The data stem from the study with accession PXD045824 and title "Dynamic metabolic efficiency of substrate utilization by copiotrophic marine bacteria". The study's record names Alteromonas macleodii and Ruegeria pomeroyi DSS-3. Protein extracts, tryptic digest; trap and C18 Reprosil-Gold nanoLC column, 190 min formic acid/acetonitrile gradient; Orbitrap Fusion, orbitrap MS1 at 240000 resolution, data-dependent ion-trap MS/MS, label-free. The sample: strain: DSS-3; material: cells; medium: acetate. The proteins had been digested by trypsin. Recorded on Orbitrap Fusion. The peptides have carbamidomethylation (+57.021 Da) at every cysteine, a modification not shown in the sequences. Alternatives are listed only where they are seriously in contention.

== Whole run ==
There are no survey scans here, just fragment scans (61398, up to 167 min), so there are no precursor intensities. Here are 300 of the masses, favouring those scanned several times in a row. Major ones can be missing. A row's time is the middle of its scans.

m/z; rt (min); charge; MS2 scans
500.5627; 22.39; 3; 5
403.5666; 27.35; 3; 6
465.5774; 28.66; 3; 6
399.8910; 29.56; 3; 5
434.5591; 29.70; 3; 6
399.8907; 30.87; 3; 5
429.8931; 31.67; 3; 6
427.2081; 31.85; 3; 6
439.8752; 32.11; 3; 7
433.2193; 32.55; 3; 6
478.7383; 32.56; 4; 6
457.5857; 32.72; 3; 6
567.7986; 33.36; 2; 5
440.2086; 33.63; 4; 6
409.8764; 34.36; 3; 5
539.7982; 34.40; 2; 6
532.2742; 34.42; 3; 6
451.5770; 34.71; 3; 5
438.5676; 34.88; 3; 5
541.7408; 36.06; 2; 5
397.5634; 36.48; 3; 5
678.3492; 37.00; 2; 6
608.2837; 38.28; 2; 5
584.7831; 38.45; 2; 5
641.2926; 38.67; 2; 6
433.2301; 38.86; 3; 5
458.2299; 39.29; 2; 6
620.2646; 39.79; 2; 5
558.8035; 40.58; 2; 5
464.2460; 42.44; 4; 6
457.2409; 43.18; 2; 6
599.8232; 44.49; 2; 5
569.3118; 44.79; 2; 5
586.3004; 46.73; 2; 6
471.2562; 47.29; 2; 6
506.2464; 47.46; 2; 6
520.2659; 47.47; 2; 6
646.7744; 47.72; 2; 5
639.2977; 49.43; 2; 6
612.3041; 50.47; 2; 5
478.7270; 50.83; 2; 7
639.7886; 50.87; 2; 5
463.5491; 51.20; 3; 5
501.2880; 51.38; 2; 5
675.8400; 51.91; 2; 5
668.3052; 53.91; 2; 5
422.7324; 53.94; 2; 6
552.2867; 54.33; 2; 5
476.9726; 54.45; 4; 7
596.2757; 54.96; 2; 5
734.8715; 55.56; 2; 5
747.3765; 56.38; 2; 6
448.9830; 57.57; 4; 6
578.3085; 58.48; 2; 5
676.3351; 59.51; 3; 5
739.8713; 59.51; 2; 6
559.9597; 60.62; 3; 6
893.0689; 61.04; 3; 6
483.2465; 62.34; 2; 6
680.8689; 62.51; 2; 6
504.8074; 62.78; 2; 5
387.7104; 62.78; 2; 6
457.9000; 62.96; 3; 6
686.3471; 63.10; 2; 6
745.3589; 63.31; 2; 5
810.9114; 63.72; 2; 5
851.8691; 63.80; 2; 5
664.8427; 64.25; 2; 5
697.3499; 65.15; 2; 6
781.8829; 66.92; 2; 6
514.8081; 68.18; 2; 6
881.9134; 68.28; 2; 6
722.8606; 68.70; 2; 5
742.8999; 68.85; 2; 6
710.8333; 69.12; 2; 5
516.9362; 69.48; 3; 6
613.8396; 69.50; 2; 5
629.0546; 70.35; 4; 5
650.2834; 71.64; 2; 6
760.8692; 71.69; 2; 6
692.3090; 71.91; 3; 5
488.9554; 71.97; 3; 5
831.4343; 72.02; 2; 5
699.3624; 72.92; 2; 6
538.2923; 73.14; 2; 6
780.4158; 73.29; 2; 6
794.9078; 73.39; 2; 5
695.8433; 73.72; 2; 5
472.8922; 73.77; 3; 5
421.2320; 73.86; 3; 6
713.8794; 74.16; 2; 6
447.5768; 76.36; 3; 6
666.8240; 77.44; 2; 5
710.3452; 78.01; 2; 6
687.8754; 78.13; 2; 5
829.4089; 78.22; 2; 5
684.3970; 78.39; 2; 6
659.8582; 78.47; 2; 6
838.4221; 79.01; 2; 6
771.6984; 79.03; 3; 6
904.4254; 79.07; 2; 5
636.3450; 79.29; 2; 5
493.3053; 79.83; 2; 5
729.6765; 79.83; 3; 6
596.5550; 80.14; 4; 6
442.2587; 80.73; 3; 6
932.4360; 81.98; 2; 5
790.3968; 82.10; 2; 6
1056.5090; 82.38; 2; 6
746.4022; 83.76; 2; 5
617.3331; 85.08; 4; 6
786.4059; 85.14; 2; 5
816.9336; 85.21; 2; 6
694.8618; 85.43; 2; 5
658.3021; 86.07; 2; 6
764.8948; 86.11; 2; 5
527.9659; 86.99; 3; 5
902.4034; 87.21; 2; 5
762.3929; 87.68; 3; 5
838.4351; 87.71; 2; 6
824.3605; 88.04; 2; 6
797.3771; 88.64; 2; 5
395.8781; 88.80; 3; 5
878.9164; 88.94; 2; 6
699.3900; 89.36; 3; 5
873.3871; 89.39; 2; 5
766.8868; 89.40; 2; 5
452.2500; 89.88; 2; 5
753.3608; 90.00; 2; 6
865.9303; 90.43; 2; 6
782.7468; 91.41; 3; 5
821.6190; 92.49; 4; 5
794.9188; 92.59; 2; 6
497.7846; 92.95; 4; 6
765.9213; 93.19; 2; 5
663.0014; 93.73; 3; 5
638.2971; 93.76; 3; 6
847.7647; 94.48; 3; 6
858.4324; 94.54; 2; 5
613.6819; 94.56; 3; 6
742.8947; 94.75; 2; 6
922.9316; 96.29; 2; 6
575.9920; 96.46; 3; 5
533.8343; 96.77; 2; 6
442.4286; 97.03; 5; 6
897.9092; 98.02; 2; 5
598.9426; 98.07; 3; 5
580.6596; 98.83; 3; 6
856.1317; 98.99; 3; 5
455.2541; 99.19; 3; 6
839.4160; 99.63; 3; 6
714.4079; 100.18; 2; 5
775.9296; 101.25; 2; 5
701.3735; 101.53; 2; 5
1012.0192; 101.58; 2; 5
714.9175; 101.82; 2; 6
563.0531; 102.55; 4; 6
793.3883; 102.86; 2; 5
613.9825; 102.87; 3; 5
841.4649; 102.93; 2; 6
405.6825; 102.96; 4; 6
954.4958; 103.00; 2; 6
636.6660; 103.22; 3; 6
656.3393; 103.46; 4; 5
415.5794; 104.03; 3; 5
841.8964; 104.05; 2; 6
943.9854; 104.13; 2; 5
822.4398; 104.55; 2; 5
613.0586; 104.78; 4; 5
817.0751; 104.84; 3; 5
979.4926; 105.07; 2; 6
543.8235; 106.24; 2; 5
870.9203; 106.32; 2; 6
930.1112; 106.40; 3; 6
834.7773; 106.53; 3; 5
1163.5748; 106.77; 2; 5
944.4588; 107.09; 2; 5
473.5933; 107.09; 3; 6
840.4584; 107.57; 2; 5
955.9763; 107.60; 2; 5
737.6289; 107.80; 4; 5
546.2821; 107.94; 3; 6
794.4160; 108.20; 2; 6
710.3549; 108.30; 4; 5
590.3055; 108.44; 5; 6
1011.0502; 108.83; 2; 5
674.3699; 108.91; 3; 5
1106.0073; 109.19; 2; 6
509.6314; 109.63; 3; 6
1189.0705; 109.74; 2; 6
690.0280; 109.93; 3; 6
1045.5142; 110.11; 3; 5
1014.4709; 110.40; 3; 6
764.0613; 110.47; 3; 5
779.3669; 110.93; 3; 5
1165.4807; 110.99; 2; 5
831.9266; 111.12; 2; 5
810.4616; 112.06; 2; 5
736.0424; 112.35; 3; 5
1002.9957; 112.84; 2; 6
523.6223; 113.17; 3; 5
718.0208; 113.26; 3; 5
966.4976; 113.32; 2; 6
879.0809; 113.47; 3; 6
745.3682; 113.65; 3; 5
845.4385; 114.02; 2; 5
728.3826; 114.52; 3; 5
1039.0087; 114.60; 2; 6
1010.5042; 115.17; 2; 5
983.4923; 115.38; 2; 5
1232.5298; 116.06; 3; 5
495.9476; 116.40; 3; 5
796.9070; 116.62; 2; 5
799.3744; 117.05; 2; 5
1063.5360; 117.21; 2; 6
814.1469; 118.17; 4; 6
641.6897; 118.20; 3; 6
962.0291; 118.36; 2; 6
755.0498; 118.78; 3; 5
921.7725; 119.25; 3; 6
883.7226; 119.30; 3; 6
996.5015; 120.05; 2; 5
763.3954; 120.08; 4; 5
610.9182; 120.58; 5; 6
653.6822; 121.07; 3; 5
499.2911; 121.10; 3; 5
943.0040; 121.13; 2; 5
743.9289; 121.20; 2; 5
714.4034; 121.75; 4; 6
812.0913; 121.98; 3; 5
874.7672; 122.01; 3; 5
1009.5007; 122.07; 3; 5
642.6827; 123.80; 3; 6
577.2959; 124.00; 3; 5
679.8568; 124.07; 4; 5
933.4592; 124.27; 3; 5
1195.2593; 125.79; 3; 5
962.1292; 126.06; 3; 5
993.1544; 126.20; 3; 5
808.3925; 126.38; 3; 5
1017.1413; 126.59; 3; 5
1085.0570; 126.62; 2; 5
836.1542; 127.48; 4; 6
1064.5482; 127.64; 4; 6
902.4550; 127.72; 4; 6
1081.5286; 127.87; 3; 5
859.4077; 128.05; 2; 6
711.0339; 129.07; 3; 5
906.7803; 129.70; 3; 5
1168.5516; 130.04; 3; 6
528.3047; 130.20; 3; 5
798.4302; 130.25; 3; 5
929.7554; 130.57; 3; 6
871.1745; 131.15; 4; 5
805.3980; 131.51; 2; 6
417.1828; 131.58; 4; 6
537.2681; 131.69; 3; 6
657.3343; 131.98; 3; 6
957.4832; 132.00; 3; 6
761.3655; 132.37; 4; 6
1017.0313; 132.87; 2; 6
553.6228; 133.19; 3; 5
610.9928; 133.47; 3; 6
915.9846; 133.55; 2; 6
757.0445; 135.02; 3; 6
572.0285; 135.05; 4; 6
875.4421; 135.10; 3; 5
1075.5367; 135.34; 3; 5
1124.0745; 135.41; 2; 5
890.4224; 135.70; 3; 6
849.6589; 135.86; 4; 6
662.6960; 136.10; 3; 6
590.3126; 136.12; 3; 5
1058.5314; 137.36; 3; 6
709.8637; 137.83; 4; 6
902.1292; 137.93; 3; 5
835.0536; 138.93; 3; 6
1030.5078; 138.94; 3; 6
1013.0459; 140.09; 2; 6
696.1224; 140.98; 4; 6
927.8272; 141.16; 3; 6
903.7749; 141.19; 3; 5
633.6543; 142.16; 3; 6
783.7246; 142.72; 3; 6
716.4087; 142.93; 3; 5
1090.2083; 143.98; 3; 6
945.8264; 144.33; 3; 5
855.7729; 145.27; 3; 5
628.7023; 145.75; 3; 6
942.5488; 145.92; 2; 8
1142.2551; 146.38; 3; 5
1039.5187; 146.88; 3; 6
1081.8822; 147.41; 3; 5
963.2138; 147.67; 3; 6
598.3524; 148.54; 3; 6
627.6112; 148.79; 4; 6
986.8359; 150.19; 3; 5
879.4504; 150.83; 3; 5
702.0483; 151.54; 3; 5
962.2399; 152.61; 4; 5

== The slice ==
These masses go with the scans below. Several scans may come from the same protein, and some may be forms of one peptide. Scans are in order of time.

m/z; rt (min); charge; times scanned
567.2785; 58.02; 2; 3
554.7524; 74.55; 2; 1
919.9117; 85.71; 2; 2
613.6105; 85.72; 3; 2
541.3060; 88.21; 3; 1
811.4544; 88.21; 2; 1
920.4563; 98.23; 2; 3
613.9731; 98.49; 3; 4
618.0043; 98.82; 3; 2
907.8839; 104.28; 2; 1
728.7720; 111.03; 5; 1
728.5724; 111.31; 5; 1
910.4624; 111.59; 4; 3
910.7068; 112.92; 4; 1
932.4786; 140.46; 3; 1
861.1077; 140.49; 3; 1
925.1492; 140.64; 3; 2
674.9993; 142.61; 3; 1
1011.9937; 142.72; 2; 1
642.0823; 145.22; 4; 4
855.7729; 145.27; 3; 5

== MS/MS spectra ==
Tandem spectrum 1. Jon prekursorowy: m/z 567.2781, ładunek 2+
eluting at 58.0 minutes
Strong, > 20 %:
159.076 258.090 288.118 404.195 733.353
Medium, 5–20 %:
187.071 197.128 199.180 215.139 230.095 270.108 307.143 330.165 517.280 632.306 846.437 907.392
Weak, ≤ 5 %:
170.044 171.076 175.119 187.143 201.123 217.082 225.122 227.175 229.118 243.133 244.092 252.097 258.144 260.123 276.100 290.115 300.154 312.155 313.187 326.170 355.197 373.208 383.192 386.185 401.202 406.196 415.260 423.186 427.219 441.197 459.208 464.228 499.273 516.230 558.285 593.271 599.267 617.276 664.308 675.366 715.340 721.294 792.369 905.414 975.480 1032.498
Putative IDs:
* TGEITDIPCK (near certain)
Peak assignments: 404.20 is y3; 288.12 is b3; 159.08 is b2; 733.35 is y6; 258.09 is int(PC); 517.28 is y4; 307.14 is y2; 846.44 is y7; 187.07 is int(GE); 215.14 is int(IT); 632.31 is y5; 230.10 is int(PC-CO); 197.13 is int(IT-H2O); 270.11 is b3-H2O; 330.17 is int(ITD); 386.19 is y3-H2O; 260.12 is a3; 401.20 is b4; 300.15 is int(GEI); 243.13 is int(EI); 373.21 is a4; 1032.50 is y9; 975.48 is y8; 217.08 is int(TD); 201.12 is int(DI-CO); 312.16 is int(ITD-H2O); 229.12 is int(DI); 617.28 is b6; 326.17 is int(DIP); 383.19 is b4-H2O; 599.27 is b6-H2O; 459.21 is int(EITD); 290.12 is y2-NH3; 225.12 is int(EI-H2O); 715.34 is y6-H2O; 427.22 is int(TDIP); 187.14 is int(IT-CO)

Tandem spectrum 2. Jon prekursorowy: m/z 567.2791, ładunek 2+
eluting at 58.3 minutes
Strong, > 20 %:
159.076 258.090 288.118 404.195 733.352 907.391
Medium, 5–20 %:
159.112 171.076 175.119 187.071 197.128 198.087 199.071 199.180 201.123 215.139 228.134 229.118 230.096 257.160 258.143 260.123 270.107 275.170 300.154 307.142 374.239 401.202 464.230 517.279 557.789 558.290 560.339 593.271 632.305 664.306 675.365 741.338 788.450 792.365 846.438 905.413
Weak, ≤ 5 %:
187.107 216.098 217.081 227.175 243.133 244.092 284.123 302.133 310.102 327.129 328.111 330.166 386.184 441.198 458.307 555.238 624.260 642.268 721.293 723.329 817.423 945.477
Same precursor as scan 1 and at about the same time. The peaks in common include that scan's b3, b4, y2, y3, y4, y5, y6 and y7.
Putative IDs:
* TGEITDIPCK (near certain)
Peak assignments: 404.20 is y3; 288.12 is b3; 159.08 is b2; 733.35 is y6; 258.09 is int(PC); 517.28 is y4; 307.14 is y2; 846.44 is y7; 187.07 is int(GE); 632.31 is y5; 215.14 is int(IT); 197.13 is int(IT-H2O); 229.12 is int(DI); 201.12 is int(DI-CO); 401.20 is b4; 230.10 is int(PC-CO); 300.15 is int(GEI); 270.11 is b3-H2O; 199.07 is int(TD-H2O); 260.12 is a3; 330.17 is int(ITD); 243.13 is int(EI); 386.18 is y3-H2O; 217.08 is int(TD)
Likely also present: QSELDSVVQK, 2+, precursor 566.79. Ions: 216.10 is b2; 275.17 is y2; 374.24 is y3; 560.34 is y5; 675.37 is y6; 788.45 is y7

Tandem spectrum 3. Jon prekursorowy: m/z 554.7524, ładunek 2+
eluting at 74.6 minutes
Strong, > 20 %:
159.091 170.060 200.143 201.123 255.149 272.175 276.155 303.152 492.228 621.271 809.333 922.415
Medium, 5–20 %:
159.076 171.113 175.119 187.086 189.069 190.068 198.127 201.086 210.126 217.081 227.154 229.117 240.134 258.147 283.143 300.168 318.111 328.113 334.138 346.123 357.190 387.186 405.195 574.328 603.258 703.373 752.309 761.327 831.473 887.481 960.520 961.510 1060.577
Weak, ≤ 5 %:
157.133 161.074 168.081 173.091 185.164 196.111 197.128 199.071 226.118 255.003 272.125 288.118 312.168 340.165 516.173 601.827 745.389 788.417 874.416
Putative IDs:
* WLGMESEEK (near certain)
Peak assignments: 809.33 is y7; 272.18 is a2; 159.09 is imm W; 492.23 is y4; 922.42 is y8; 621.27 is y5; 276.16 is y2; 258.15 is y2-H2O; 387.19 is y3-H2O; 171.11 is int(LG); 603.26 is y5-H2O; 300.17 is b2; 752.31 is y6; 189.07 is int(GM); 217.08 is int(ES); 318.11 is int(GME); 346.12 is int(ESE); 405.20 is y3; 328.11 is int(ESE-H2O); 357.19 is b3; 161.07 is int(GM-CO); 199.07 is int(ES-H2O)

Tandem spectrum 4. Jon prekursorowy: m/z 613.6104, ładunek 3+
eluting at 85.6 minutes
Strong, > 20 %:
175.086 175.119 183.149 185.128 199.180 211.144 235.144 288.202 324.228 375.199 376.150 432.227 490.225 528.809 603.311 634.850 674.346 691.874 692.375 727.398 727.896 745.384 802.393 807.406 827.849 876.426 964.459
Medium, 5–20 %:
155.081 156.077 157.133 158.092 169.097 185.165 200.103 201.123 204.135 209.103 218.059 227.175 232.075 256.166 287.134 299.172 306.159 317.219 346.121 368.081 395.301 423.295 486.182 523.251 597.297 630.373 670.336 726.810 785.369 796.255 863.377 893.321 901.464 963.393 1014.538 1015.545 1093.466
Putative IDs:
* QAVTSAGMGCMAALDAER (near certain)
Peak assignments: 745.38 is y7; 674.35 is y6; 175.12 is y1; 375.20 is y3; 603.31 is y5; 876.43 is y8; 490.23 is y4; 597.30 is b7-H2O; 299.17 is b3; 1093.47 is y10; 200.10 is b2; 158.09 is y1-NH3; 287.13 is y2-NH3; 256.17 is int(AAL); 963.39 is b10

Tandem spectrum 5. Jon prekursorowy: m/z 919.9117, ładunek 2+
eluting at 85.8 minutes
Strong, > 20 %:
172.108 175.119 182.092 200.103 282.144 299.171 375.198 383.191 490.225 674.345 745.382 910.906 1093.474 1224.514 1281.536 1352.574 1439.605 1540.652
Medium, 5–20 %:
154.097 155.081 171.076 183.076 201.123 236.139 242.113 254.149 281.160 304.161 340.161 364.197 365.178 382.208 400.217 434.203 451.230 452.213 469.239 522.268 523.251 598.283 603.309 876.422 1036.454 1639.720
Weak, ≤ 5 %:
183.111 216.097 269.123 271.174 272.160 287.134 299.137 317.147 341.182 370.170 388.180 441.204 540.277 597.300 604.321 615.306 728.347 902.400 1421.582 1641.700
Same neutral mass as scan 4, at another charge and at about the same time. Shared peaks include scan 4's y1, y3, y4, y5, y6, y7, y8 and y10.
Putative IDs:
* QAVTSAGMGCMAALDAER (near certain)
Peak assignments: 1281.54 is y12; 1093.47 is y10; 1540.65 is y15; 375.20 is y3; 299.17 is b3; 1439.61 is y14; 200.10 is b2; 1352.57 is y13; 282.14 is b3-NH3; 1224.51 is y11; 910.91 is p-H2O++; 182.09 is b2-H2O; 175.12 is y1; 674.35 is y6; 383.19 is b4-NH3; 745.38 is y7; 172.11 is a2; 490.23 is y4; 1036.45 is y9; 1639.72 is y16; 281.16 is b3-H2O; 876.42 is y8; 603.31 is y5; 598.28 is b7-NH3; 254.15 is int(AVT-H2O); 201.12 is int(VT); 382.21 is b4-H2O; 183.08 is b2-NH3; 469.24 is b5-H2O; 400.22 is b4; 304.16 is y2; 540.28 is b6-H2O; 597.30 is b7-H2O; 216.10 is int(SAG); 272.16 is int(AVT); 317.15 is int(TSAG); 287.13 is y2-NH3; 1421.58 is y14-H2O; 271.17 is a3; 615.31 is b7; 183.11 is int(VT-H2O)

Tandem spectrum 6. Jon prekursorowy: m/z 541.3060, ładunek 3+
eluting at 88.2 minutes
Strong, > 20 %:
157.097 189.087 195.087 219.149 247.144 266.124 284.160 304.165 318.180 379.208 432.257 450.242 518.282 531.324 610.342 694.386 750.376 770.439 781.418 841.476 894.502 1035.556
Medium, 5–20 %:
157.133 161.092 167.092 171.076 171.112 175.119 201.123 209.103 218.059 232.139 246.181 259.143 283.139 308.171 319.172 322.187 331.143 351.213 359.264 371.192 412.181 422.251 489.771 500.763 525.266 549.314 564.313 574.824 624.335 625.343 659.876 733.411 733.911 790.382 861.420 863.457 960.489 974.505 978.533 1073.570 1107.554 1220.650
Putative IDs:
* GVFVAIGHAPANELVK (near certain)
Peak assignments: 770.44 is y7; 841.48 is y8; 610.34 is y12++; 304.17 is b3; 157.10 is b2; 318.18 is int(FVA); 518.28 is y10++; 1035.56 is y10; 379.21 is int(AIGH); 266.12 is int(GHA); 489.77 is y9++; 246.18 is y2; 659.88 is y13++; 412.18 is int(PANE); 733.91 is y14++ 13C; 525.27 is int(PANEL); 733.41 is y14++; 978.53 is y9; 574.82 is y11++; 308.17 is int(IGH); 624.34 is int(PANELV); 359.26 is y3; 283.14 is int(PAN)

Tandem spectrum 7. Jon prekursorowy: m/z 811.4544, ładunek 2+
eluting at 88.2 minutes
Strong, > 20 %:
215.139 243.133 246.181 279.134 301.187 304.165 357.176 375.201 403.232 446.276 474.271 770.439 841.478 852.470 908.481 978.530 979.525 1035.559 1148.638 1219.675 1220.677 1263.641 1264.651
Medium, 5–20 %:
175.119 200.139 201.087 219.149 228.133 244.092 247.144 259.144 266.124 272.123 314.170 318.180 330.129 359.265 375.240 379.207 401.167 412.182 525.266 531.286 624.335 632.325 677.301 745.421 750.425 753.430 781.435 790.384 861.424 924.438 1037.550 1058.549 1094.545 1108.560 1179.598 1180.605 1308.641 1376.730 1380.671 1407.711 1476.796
Same neutral mass as scan 6, in a different charge state and at about the same time. Shared peaks include that scan's b3, y2, y3, y7, y8, y9 and y10.
Putative IDs:
* GVFVAIGHAPANELVK (near certain)
Peak assignments: 304.17 is b3; 770.44 is y7; 1035.56 is y10; 841.48 is y8; 243.13 is int(EL); 474.27 is b5; 215.14 is int(EL-CO); 403.23 is b4; 852.47 is b9; 1220.68 is y12 13C; 978.53 is y9; 1148.64 is y11; 1219.68 is y12; 246.18 is y2; 357.18 is int(NEL); 1264.65 is b13 13C; 1263.64 is b13; 446.28 is a5; 219.15 is int(VF-CO); 525.27 is int(PANEL); 412.18 is int(PANE); 244.09 is int(NE); 632.33 is b13++; 318.18 is int(FVA); 247.14 is int(VF); 1376.73 is b14; 379.21 is int(AIGH); 624.34 is int(PANELV); 375.24 is a4; 781.44 is b8; 359.27 is y3; 266.12 is int(GHA)

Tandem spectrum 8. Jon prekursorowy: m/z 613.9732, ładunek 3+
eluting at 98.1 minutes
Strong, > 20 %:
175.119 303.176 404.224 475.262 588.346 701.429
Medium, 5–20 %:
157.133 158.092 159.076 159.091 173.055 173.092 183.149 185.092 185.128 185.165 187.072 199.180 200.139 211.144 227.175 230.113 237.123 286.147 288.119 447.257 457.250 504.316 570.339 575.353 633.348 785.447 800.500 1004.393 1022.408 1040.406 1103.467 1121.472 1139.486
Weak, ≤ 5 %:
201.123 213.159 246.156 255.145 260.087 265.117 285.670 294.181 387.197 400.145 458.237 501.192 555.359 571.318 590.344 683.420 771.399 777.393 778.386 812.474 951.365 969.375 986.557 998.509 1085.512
Putative IDs:
* GDSGTTYTADAVILATGAR (near certain)
Peak assignments: 475.26 is y5; 588.35 is y6; 701.43 is y7; 404.22 is y4; 175.12 is y1; 303.18 is y3; 199.18 is int(IL-CO); 1022.41 is b11-H2O; 1121.47 is b12-H2O; 227.18 is int(IL); 800.50 is y8; 157.13 is int(LA-CO); 457.25 is y5-H2O; 159.08 is int(GT); 158.09 is y1-NH3; 185.13 is int(LA); 1040.41 is b11; 187.07 is int(AD); 1139.49 is b12; 570.34 is y6-H2O; 185.17 is int(VI-CO); 286.15 is y3-NH3; 173.09 is int(TA); 237.12 is int(TY-CO); 173.06 is b2; 288.12 is int(TAD); 230.11 is int(ATG); 246.16 is y2; 986.56 is y10; 571.32 is y6-NH3; 387.20 is y4-NH3; 458.24 is y5-NH3; 260.09 is b3; 265.12 is int(TY); 213.16 is int(VI); 683.42 is y7-H2O; 501.19 is b6-H2O; 969.38 is b10; 951.37 is b10-H2O; 400.15 is b5-H2O; 285.67 is y6-H2O++

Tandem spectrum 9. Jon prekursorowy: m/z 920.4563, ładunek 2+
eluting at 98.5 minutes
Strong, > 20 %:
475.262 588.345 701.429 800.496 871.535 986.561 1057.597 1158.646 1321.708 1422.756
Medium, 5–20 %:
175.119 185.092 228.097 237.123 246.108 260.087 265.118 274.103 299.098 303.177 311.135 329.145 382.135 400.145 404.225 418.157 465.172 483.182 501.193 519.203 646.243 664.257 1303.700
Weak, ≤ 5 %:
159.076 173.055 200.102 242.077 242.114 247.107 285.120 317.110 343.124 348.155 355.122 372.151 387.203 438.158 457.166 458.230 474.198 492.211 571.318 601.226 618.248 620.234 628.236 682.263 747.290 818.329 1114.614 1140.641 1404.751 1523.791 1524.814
Same neutral mass as scan 8, in a different charge state and at about the same time. The peaks in common include that scan's y1, y3, y4, y5, y6, y7, y8 and y10.
Putative IDs:
* GDSGTTYTADAVILATGAR (near certain)
Peak assignments: 1158.65 is y12; 1057.60 is y11; 1321.71 is y13; 986.56 is y10; 871.54 is y9; 701.43 is y7; 1422.76 is y14; 588.35 is y6; 475.26 is y5; 800.50 is y8; 501.19 is b6-H2O; 404.23 is y4; 400.15 is b5-H2O; 175.12 is y1; 303.18 is y3; 664.26 is b7-H2O; 237.12 is int(TY-CO); 299.10 is b4-H2O; 228.10 is int(SGT-H2O); 418.16 is b5; 519.20 is b6; 265.12 is int(TY); 246.11 is int(SGT); 260.09 is b3; 1303.70 is y13-H2O; 159.08 is int(GT); 1140.64 is y12-H2O; 682.26 is b7; 242.08 is b3-H2O; 1404.75 is y14-H2O; 1523.79 is y15; 458.23 is y5-NH3; 317.11 is b4; 173.06 is b2; 571.32 is y6-NH3; 247.11 is int(TY-H2O)

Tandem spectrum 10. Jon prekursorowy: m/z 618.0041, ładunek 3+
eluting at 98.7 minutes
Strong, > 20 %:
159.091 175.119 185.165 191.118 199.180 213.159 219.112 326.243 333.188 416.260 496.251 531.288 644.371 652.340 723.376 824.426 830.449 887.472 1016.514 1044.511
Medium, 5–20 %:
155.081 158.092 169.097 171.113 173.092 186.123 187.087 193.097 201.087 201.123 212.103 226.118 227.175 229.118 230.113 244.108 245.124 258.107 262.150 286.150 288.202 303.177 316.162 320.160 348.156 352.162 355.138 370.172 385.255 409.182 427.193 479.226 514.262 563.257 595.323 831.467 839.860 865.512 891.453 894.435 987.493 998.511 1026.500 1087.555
Putative IDs:
* VLIIGSGPAGYTAGVYASR (near certain)
Peak assignments: 652.34 is y6; 213.16 is b2; 496.25 is y4; 723.38 is y7; 185.17 is a2; 175.12 is y1; 824.43 is y8; 326.24 is b3; 199.18 is int(LI-CO); 1044.51 is y10; 333.19 is y3; 595.32 is y5; 173.09 is int(TA); 1026.50 is y10-H2O; 987.49 is y9; 227.18 is int(LI); 171.11 is int(IG); 226.12 is int(GPA); 212.10 is int(TAG-H2O); 262.15 is y2; 230.11 is int(TAG); 158.09 is y1-NH3; 245.12 is y2-NH3; 169.10 is int(PA); 320.16 is int(GVY); 155.08 is int(GP); 316.16 is y3-NH3; 865.51 is b10; 479.23 is y4-NH3
Likely also present: FAEGWIDIQR, 2+, precursor 617.81. Ions: 219.11 is b2; 303.18 is y2; 348.16 is b3; 416.26 is y3; 531.29 is y4; 644.37 is y5; 830.45 is y6; 887.47 is y7; 1016.51 is y8; 1087.56 is y9

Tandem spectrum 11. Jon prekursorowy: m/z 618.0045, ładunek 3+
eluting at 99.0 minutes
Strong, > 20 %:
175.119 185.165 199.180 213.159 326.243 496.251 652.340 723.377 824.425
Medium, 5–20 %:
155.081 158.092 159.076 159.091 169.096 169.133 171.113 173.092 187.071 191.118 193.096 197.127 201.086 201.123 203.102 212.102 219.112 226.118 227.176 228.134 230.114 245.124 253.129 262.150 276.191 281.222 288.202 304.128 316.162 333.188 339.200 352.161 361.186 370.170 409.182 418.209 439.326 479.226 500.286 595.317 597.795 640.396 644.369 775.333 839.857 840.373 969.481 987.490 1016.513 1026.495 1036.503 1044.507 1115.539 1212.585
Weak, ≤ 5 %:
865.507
Same precursor as scan 10 and at about the same time. Shared peaks include that scan's y3, y4, y5, y6, y7, y8, y9 and y10.
Putative IDs:
* VLIIGSGPAGYTAGVYASR (near certain)
Peak assignments: 652.34 is y6; 213.16 is b2; 496.25 is y4; 723.38 is y7; 185.17 is a2; 824.43 is y8; 326.24 is b3; 175.12 is y1; 199.18 is int(LI-CO); 1044.51 is y10; 595.32 is y5; 333.19 is y3; 226.12 is int(GPA); 227.18 is int(LI); 987.49 is y9; 171.11 is int(IG); 159.08 is int(AS); 262.15 is y2; 245.12 is y2-NH3; 230.11 is int(TAG); 173.09 is int(TA); 155.08 is int(GP); 169.10 is int(PA); 969.48 is y9-H2O; 1026.50 is y10-H2O; 1115.54 is y11; 212.10 is int(TAG-H2O); 316.16 is y3-NH3; 597.80 is y12-H2O++; 158.09 is y1-NH3; 479.23 is y4-NH3; 640.40 is b7; 439.33 is b4; 228.13 is int(AGV); 865.51 is b10

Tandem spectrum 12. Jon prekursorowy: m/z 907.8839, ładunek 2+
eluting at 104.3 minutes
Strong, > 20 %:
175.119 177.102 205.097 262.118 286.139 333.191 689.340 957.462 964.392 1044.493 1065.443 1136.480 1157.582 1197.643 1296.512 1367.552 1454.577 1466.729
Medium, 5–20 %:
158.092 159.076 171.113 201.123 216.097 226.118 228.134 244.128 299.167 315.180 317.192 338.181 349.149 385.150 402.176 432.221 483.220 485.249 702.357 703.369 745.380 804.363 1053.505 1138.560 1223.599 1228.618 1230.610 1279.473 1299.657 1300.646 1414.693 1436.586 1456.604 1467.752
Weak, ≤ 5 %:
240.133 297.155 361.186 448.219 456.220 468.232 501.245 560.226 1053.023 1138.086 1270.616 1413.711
Putative IDs:
* GFGVSACATCDGFFYR (near certain)
Peak assignments: 1454.58 is y12; 689.34 is y5; 1296.51 is y10; 262.12 is b3; 1136.48 is y9; 1065.44 is y8; 1367.55 is y11; 205.10 is b2; 175.12 is y1; 333.19 is a4; 177.10 is a2; 964.39 is y7; 226.12 is int(GVS-H2O); 485.25 is y3; 338.18 is y2; 804.36 is y6; 244.13 is int(GVS); 1279.47 is y10-NH3; 158.09 is y1-NH3; 159.08 is int(SA); 560.23 is y9-NH3++; 501.25 is b6-H2O; 448.22 is b5; 361.19 is b4
Likely also present: LGDLNAALSPDALEDAAR, 2+, precursor 906.46. Ions: 171.11 is b2; 286.14 is b3; 317.19 is y3; 432.22 is y4; 745.38 is y7; 957.46 is y9; 1044.49 is y10; 1157.58 is y11; 1228.62 is y12; 1299.66 is y13

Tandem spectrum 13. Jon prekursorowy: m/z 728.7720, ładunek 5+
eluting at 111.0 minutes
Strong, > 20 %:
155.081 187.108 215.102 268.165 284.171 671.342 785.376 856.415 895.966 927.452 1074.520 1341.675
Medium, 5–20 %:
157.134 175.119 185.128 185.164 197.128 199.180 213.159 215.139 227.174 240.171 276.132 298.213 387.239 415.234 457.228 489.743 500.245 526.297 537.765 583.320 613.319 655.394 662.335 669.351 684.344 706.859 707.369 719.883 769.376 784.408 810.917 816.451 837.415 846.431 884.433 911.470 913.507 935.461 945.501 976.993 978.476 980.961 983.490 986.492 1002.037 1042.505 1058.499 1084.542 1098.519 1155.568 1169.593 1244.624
Putative IDs:
* DVLELHNGGYVSVKPGTTETSIPGIFAAGDLTDHK selected as M+1 (very likely)
Peak assignments: 187.11 is a2; 671.34 is y13++; 155.08 is int(PG); 1074.52 is y10; 856.42 is y8; 927.45 is y9; 785.38 is y7; 268.17 is int(IPG); 215.10 is b2; 1341.68 is y13; 284.17 is y2; 1098.52 is b10; 935.46 is b9; 707.37 is b6; 185.16 is int(VL-CO); 500.25 is y4; 415.23 is int(PGIF); 662.34 is y13-H2O++; 213.16 is int(VL); 1244.62 is y12; 215.14 is int(LT); 1169.59 is y11-H2O; 537.77 is y10++; 457.23 is b4; 197.13 is int(LT-H2O)

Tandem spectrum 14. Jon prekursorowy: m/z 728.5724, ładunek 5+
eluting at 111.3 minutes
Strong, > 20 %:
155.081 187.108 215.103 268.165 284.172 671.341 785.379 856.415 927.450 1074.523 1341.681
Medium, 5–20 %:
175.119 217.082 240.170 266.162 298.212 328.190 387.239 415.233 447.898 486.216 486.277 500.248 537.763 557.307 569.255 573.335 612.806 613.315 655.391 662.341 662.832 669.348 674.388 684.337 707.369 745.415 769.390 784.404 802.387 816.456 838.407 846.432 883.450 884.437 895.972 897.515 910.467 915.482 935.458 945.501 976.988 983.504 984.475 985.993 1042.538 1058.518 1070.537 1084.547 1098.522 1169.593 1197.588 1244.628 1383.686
Putative IDs:
* DVLELHNGGYVSVKPGTTETSIPGIFAAGDLTDHK (very likely)
Peak assignments: 187.11 is a2; 671.34 is y13++; 856.42 is y8; 215.10 is b2; 1074.52 is y10; 927.45 is y9; 155.08 is int(PG); 268.17 is int(IPG); 785.38 is y7; 1341.68 is y13; 284.17 is y2; 1098.52 is b10; 935.46 is b9; 447.90 is y13+++; 910.47 is p++++; 415.23 is int(PGIF); 266.16 is y2-H2O; 662.83 is y13-NH3++; 537.76 is y10++; 500.25 is y4; 662.34 is y13-H2O++; 328.19 is b3; 1169.59 is y11-H2O; 1244.63 is y12; 1383.69 is b13; 1197.59 is b11; 217.08 is int(TD); 707.37 is b6; 557.31 is int(PGIFAA); 838.41 is y8-H2O; 486.22 is int(PGTTE)

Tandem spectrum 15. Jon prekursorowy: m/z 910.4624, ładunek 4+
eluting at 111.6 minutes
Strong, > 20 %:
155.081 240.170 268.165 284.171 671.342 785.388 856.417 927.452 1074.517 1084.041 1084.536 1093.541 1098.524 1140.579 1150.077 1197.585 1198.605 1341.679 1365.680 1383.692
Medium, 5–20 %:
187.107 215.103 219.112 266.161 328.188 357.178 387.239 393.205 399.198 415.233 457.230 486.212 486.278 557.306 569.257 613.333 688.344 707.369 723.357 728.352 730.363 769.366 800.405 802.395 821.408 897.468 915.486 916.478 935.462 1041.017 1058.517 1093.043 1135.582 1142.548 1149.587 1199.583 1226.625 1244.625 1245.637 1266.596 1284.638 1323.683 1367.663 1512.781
Same neutral mass as scan 14, at another charge and at about the same time. The peaks in common include that scan's y2, y7, y8, y9, y10, y12, y13 and y13++.
Putative IDs:
* DVLELHNGGYVSVKPGTTETSIPGIFAAGDLTDHK (near certain)
Peak assignments: 785.39 is y7; 1341.68 is y13; 856.42 is y8; 1074.52 is y10; 671.34 is y13++; 155.08 is int(PG); 927.45 is y9; 1084.54 is b21-NH3++; 284.17 is y2; 268.17 is int(IPG); 1383.69 is b13; 1098.52 is b10; 1084.04 is b21-H2O++; 1093.54 is b21++ 13C; 1197.59 is b11; 1365.68 is b13-H2O; 1140.58 is b22-H2O++; 613.33 is y5; 457.23 is b4; 266.16 is y2-H2O; 187.11 is a2; 1245.64 is y12 13C; 728.35 is y6; 707.37 is b6; 1149.59 is b22++; 1284.64 is b12; 1244.63 is y12; 1093.04 is b21++; 215.10 is b2; 935.46 is b9; 821.41 is b7; 415.23 is int(PGIF); 1266.60 is b12-H2O; 1041.02 is b20-NH3++; 1226.63 is b24++; 399.20 is y3; 357.18 is int(PGTT); 557.31 is int(PGIFAA); 1323.68 is y13-H2O; 328.19 is b3; 219.11 is int(FA)

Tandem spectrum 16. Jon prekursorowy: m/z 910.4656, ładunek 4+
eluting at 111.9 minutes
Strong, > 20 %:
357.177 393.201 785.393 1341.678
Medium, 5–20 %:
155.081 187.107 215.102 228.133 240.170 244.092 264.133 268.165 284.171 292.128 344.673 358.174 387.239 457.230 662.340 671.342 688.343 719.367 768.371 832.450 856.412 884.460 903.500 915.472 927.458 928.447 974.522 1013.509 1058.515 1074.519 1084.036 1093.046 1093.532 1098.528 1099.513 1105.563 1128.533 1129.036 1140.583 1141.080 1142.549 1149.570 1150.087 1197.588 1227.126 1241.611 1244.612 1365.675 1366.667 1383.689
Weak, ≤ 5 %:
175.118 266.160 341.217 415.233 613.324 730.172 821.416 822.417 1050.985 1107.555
The same neutral mass as scan 14, at another charge. Recurring here: scan 14's b13, y2, y8, y9, y10, y12, y13 and y13++.
Putative IDs:
* DVLELHNGGYVSVKPGTTETSIPGIFAAGDLTDHK (very likely)
Peak assignments: 1341.68 is y13; 357.18 is int(PGTT); 1074.52 is y10; 719.37 is y14-NH3++; 856.41 is y8; 671.34 is y13++; 155.08 is int(PG); 268.17 is int(IPG); 927.46 is y9; 284.17 is y2; 1197.59 is b11; 1383.69 is b13; 1084.04 is b21-H2O++; 1098.53 is b10; 928.45 is y18-NH3++; 1141.08 is b22-NH3++; 1093.05 is b21++; 457.23 is b4; 1149.57 is b22++; 244.09 is int(AGD); 187.11 is a2; 662.34 is y13-H2O++; 1366.67 is b13-NH3; 1365.68 is b13-H2O; 215.10 is b2; 1244.61 is y12; 1140.58 is b22-H2O++; 822.42 is b7 13C; 266.16 is y2-H2O; 613.32 is y5; 415.23 is int(PGIF); 821.42 is b7

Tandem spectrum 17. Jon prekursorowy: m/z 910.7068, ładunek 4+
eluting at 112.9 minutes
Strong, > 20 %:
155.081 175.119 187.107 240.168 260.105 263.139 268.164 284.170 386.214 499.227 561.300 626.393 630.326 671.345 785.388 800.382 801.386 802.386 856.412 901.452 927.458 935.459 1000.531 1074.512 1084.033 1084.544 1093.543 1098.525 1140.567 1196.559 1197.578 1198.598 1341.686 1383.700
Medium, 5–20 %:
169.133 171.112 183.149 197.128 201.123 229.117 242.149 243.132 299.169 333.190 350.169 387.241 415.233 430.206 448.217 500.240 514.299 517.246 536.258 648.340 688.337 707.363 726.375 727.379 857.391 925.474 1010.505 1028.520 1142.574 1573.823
Putative IDs: none found

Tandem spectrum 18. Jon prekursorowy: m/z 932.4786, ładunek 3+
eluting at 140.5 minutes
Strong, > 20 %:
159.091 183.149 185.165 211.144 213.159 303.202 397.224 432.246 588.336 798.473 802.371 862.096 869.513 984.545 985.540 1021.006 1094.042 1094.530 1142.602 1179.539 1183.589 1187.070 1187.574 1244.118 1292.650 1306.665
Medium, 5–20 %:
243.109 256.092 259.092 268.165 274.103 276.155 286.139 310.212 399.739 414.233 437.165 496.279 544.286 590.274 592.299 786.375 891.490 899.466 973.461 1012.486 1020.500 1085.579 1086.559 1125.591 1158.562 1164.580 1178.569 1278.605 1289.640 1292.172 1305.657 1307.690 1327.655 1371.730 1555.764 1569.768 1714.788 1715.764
Putative IDs:
* IVPLWFNQLEEVYGTDAPLGVEGVK and a sodium ion in place of a proton (+21.982 Da), position not fixed by the fragments (very likely)
Peak assignments: 183.15 is int(PL-CO); 798.47 is y8; 185.17 is a2; 1187.57 is y21++ 13C; 211.14 is int(PL); 159.09 is imm W; 1142.60 is y12; 1187.07 is y21++; 213.16 is b2; 869.51 is y9; 397.22 is int(PLW); 588.34 is y6; 303.20 is y3; 432.25 is y4; 1021.01 is y19++ 13C; 985.54 is y10 13C; 1094.04 is y20++; 984.55 is y10; 1020.50 is y19++; 399.74 is y8++; 1305.66 is y13; 1085.58 is y11; 268.17 is int(PLG); 310.21 is b3; 1178.57 is y21-NH3++; 274.10 is int(GTD); 496.28 is int(PLGVE); 414.23 is y4-H2O; 1125.59 is y12-NH3; 286.14 is int(GVE); 1555.76 is y15; 243.11 is int(NQ); 256.09 is int(GTD-H2O); 437.17 is int(YGTD)

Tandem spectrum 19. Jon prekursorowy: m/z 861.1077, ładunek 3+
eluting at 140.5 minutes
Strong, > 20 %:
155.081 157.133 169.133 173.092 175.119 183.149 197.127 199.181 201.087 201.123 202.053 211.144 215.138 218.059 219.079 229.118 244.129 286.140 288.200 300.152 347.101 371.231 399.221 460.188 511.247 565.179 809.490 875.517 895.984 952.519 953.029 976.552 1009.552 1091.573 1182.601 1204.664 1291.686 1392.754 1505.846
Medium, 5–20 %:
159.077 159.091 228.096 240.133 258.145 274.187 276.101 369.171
Putative IDs:
* AM[Oxidation]GCEIIGDIITSLDTSARPFVAK (near certain)
Peak assignments: 1392.75 is y13; 155.08 is b2-CH4SO; 976.55 is y9; 1091.57 is y10; 219.08 is b2; 895.98 is y17++; 1182.60 is b22++; 286.14 is int(IGD); 347.10 is int(GCE); 460.19 is int(GCEI); 1291.69 is y12; 1505.85 is y14; 952.52 is y18++; 201.12 is y2-NH3; 399.22 is int(IIGD); 1204.66 is y11; 875.52 is y8; 565.18 is b5; 276.10 is b3

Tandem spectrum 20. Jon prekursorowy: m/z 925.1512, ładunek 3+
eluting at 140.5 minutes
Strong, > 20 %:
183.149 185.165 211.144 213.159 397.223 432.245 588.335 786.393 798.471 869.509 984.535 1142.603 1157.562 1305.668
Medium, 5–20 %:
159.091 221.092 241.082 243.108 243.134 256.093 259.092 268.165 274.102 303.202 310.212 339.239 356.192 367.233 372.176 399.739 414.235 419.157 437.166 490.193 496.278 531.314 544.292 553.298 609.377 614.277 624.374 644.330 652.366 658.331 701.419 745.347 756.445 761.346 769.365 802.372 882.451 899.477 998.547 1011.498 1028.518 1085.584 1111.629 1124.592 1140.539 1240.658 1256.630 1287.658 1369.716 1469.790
Relative to scan 18, this peptide measures about 21.98 Da lighter. Shared peaks include that scan's y6, y8, y8++, y9, y10, y11, y12 and y13.
Putative IDs:
* IVPLWFNQLEEVYGTDAPLGVEGVK (near certain)
Peak assignments: 798.47 is y8; 1142.60 is y12; 869.51 is y9; 1305.67 is y13; 185.17 is a2; 432.25 is y4; 588.34 is y6; 984.54 is y10; 211.14 is int(PL); 786.39 is int(PLWFNQ); 213.16 is b2; 183.15 is int(PL-CO); 397.22 is int(PLW); 1124.59 is y12-H2O; 1085.58 is y11; 1287.66 is y13-H2O; 259.09 is int(EE); 1369.72 is b11; 159.09 is imm W; 303.20 is y3; 399.74 is y8++; 544.29 is int(PLWF); 437.17 is int(YGTD); 496.28 is int(PLGVE); 221.09 is int(YG); 268.17 is int(PLG); 658.33 is int(PLWFN); 414.24 is y4-H2O; 609.38 is b5; 998.55 is b8; 243.11 is int(NQ); 701.42 is y7; 256.09 is int(GTD-H2O); 367.23 is int(PLGV); 310.21 is b3; 553.30 is int(PLGVEG); 756.45 is b6; 1111.63 is b9; 644.33 is y13-H2O++; 372.18 is int(LEE); 241.08 is int(EE-H2O); 243.13 is int(LE); 356.19 is int(NQL); 531.31 is y5; 274.10 is int(GTD)

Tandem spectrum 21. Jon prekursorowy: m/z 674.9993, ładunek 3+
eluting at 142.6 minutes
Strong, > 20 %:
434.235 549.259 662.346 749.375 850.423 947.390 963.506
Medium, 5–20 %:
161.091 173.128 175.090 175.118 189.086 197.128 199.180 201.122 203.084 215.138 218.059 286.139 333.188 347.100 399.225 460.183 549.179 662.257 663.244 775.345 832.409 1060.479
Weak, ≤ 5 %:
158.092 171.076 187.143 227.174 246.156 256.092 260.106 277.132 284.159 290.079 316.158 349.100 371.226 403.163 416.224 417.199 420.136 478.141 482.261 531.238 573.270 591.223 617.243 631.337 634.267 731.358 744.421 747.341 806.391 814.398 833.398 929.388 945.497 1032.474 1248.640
Putative IDs:
* AMGCEIIGDIITSLDTSAR (near certain)
Peak assignments: 850.42 is y8; 749.38 is y7; 549.26 is y5; 434.24 is y4; 662.35 is y6; 947.39 is b9; 963.51 is y9; 662.26 is b6; 1060.48 is b10; 775.35 is b7; 175.12 is y1; 286.14 is int(IGD); 347.10 is int(GCE); 175.09 is a2; 460.18 is int(GCEI); 549.18 is b5; 215.14 is int(IT); 189.09 is int(TS); 203.08 is b2; 333.19 is y3; 832.41 is y8-H2O; 173.13 is int(SL-CO); 199.18 is int(II-CO); 161.09 is int(TS-CO); 399.23 is int(IIGD); 218.06 is int(GC); 201.12 is int(SL); 197.13 is int(IT-H2O); 403.16 is int(CEI); 246.16 is y2; 634.27 is a6; 417.20 is y8-NH3++; 1248.64 is y12; 290.08 is int(CE); 316.16 is y3-NH3; 187.14 is int(IT-CO); 929.39 is b9-H2O; 171.08 is int(TS-H2O); 833.40 is y8-NH3; 420.14 is b4; 227.17 is int(II); 158.09 is y1-NH3; 349.10 is int(MGC); 945.50 is y9-H2O; 260.11 is b3; 416.22 is y4-H2O; 478.14 is int(MGCE); 482.26 is y9++

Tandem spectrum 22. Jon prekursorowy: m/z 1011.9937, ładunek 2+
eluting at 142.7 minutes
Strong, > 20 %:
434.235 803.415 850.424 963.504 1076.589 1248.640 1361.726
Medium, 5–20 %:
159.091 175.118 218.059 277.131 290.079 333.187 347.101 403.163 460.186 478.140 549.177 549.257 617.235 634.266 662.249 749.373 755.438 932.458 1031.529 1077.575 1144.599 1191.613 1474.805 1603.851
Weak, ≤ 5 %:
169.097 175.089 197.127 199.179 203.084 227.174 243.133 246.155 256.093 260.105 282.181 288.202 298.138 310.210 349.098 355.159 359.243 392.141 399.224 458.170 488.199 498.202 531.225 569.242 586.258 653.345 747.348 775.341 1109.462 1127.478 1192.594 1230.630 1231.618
Same neutral mass as scan 21, in a different charge state and at about the same time. Shared peaks include that scan's y2, y3, y4, y5, y7, y8, y9 and y12.
Putative IDs:
* AMGCEIIGDIITSLDTSAR (near certain)
Peak assignments: 1248.64 is y12; 1361.73 is y13; 850.42 is y8; 963.50 is y9; 1076.59 is y10; 434.24 is y4; 1474.81 is y14; 1191.61 is y11; 347.10 is int(GCE); 175.12 is y1; 549.18 is b5; 218.06 is int(GC); 749.37 is y7; 460.19 is int(GCEI); 403.16 is int(CEI); 478.14 is int(MGCE); 549.26 is y5; 290.08 is int(CE); 1603.85 is y15; 333.19 is y3; 243.13 is int(EI); 775.34 is b7; 349.10 is int(MGC); 260.11 is b3; 203.08 is b2; 1230.63 is y12-H2O; 175.09 is a2; 1231.62 is y12-NH3; 246.16 is y2; 747.35 is a7; 399.22 is int(IIGD); 227.17 is int(II); 199.18 is int(II-CO)

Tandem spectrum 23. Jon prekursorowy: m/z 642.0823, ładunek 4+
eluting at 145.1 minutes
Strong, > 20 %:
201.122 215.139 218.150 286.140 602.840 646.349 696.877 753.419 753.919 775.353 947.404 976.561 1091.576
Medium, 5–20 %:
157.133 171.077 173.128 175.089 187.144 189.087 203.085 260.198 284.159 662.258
Compared with scan 21, the neutral mass is about 542.32 Da heavier. Shared peaks include scan 21's b2, b6, b7 and b9. Shifted by that mass, divided by the ion's charge: that scan's y4 to 976.56 (y9 here), y5 to 1091.58 (y10 here), y9++ to 753.42 (y14++ here).
Putative IDs:
* AMGCEIIGDIITSLDTSARPFVAK (very likely)
Peak assignments: 696.88 is y13++; 646.35 is y12++; 1091.58 is y10; 753.92 is y14++ 13C; 201.12 is y2-NH3; 286.14 is int(IGD); 215.14 is int(IT); 753.42 is y14++; 218.15 is y2; 775.35 is b7; 602.84 is y11++; 976.56 is y9; 947.40 is b9; 662.26 is b6; 175.09 is a2; 203.09 is b2; 189.09 is int(TS); 187.14 is int(IT-CO); 171.08 is int(TS-H2O)

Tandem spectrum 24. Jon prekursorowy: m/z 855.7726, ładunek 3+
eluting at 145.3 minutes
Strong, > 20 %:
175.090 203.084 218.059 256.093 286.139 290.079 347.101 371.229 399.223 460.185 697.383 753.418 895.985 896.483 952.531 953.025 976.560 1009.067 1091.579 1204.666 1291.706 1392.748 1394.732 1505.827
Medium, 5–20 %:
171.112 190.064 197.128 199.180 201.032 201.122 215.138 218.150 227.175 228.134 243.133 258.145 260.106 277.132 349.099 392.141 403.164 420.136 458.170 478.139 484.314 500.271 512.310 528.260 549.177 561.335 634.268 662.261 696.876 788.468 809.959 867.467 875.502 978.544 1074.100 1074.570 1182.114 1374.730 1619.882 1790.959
The same neutral mass as scan 23, at another charge and at about the same time. Recurring here: that scan's b2, b6, y2, y9, y10, y13++ and y14++.
Putative IDs:
* AMGCEIIGDIITSLDTSARPFVAK (near certain)
Peak assignments: 1392.75 is y13; 286.14 is int(IGD); 896.48 is y17++ 13C; 953.03 is y18++ 13C; 895.99 is y17++; 1291.71 is y12; 347.10 is int(GCE); 175.09 is a2; 952.53 is y18++; 399.22 is int(IIGD); 1091.58 is y10; 976.56 is y9; 218.06 is int(GC); 1505.83 is y14; 203.08 is b2; 1009.07 is y19++; 1204.67 is y11; 290.08 is int(CE); 697.38 is y13++ 13C; 460.19 is int(GCEI); 753.42 is y14++; 549.18 is b5; 561.34 is y5; 696.88 is y13++; 215.14 is int(IT); 809.96 is y15++; 1790.96 is y17; 662.26 is b6; 218.15 is y2; 260.11 is b3; 349.10 is int(MGC); 392.14 is a4; 403.16 is int(CEI); 478.14 is int(MGCE); 201.12 is y2-NH3; 875.50 is y8; 634.27 is a6; 199.18 is int(II-CO); 1182.11 is y22++; 227.18 is int(II); 420.14 is b4; 243.13 is int(EI); 197.13 is int(IT-H2O); 788.47 is y7; 1374.73 is y13-H2O; 867.47 is y16++; 171.11 is int(IG); 190.06 is int(GC-CO)

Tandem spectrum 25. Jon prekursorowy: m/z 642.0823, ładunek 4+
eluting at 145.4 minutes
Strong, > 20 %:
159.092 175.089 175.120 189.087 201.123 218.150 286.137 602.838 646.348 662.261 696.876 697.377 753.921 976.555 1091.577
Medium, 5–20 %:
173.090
Same precursor as scan 23 and at about the same time. Recurring here: scan 23's b6, y2, y9, y10, y11++, y12++ and y13++.
Putative IDs:
* AMGCEIIGDIITSLDTSARPFVAK (very likely)
Peak assignments: 697.38 is y13++ 13C; 646.35 is y12++; 1091.58 is y10; 696.88 is y13++; 602.84 is y11++; 201.12 is y2-NH3; 976.56 is y9; 662.26 is b6; 286.14 is int(IGD); 218.15 is y2; 175.09 is a2; 189.09 is int(TS)

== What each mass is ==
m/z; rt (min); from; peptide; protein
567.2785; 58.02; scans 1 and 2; TGEITDIPCK; trxB
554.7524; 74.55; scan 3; WLGMESEEK; trxB
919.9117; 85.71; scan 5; QAVTSAGMGCMAALDAER; trxB
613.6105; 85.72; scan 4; QAVTSAGMGCMAALDAER; trxB
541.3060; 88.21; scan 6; GVFVAIGHAPANELVK; trxB
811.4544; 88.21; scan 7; GVFVAIGHAPANELVK; trxB
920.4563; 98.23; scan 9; GDSGTTYTADAVILATGAR; trxB
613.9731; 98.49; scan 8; GDSGTTYTADAVILATGAR; trxB
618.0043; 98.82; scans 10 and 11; VLIIGSGPAGYTAGVYASR; trxB
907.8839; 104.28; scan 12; GFGVSACATCDGFFYR; trxB
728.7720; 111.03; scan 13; DVLELHNGGYVSVKPGTTETSIPGIFAAGDLTDHK selected as M+1; trxB
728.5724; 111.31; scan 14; DVLELHNGGYVSVKPGTTETSIPGIFAAGDLTDHK; trxB
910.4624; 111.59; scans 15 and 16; DVLELHNGGYVSVKPGTTETSIPGIFAAGDLTDHK; trxB
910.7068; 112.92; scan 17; not assigned; -
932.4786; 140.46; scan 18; IVPLWFNQLEEVYGTDAPLGVEGVK with a sodium ion in place of a proton (+21.982 Da); the site is not settled; trxB
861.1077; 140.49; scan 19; AM[Oxidation]GCEIIGDIITSLDTSARPFVAK; trxB
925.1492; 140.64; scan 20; IVPLWFNQLEEVYGTDAPLGVEGVK; trxB
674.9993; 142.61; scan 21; AMGCEIIGDIITSLDTSAR; trxB
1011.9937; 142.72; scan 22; AMGCEIIGDIITSLDTSAR; trxB
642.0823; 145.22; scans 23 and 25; AMGCEIIGDIITSLDTSARPFVAK; trxB
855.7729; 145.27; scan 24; AMGCEIIGDIITSLDTSARPFVAK; trxB

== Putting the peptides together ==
- Scans 1, 2, 3, 4, 5, 6, 7, 8, 9, 10, 11, 12, 13, 14, 15, 16, 18, 19, 20, 21, 22, 23, 24 and 25: 11 peptides of Thioredoxin reductase (trxB, Q5LUZ9). These scans cover residues 9-27, 74-116, 119-127, 130-145, 197-221, 227-287 and 290-307 of its 313 residues.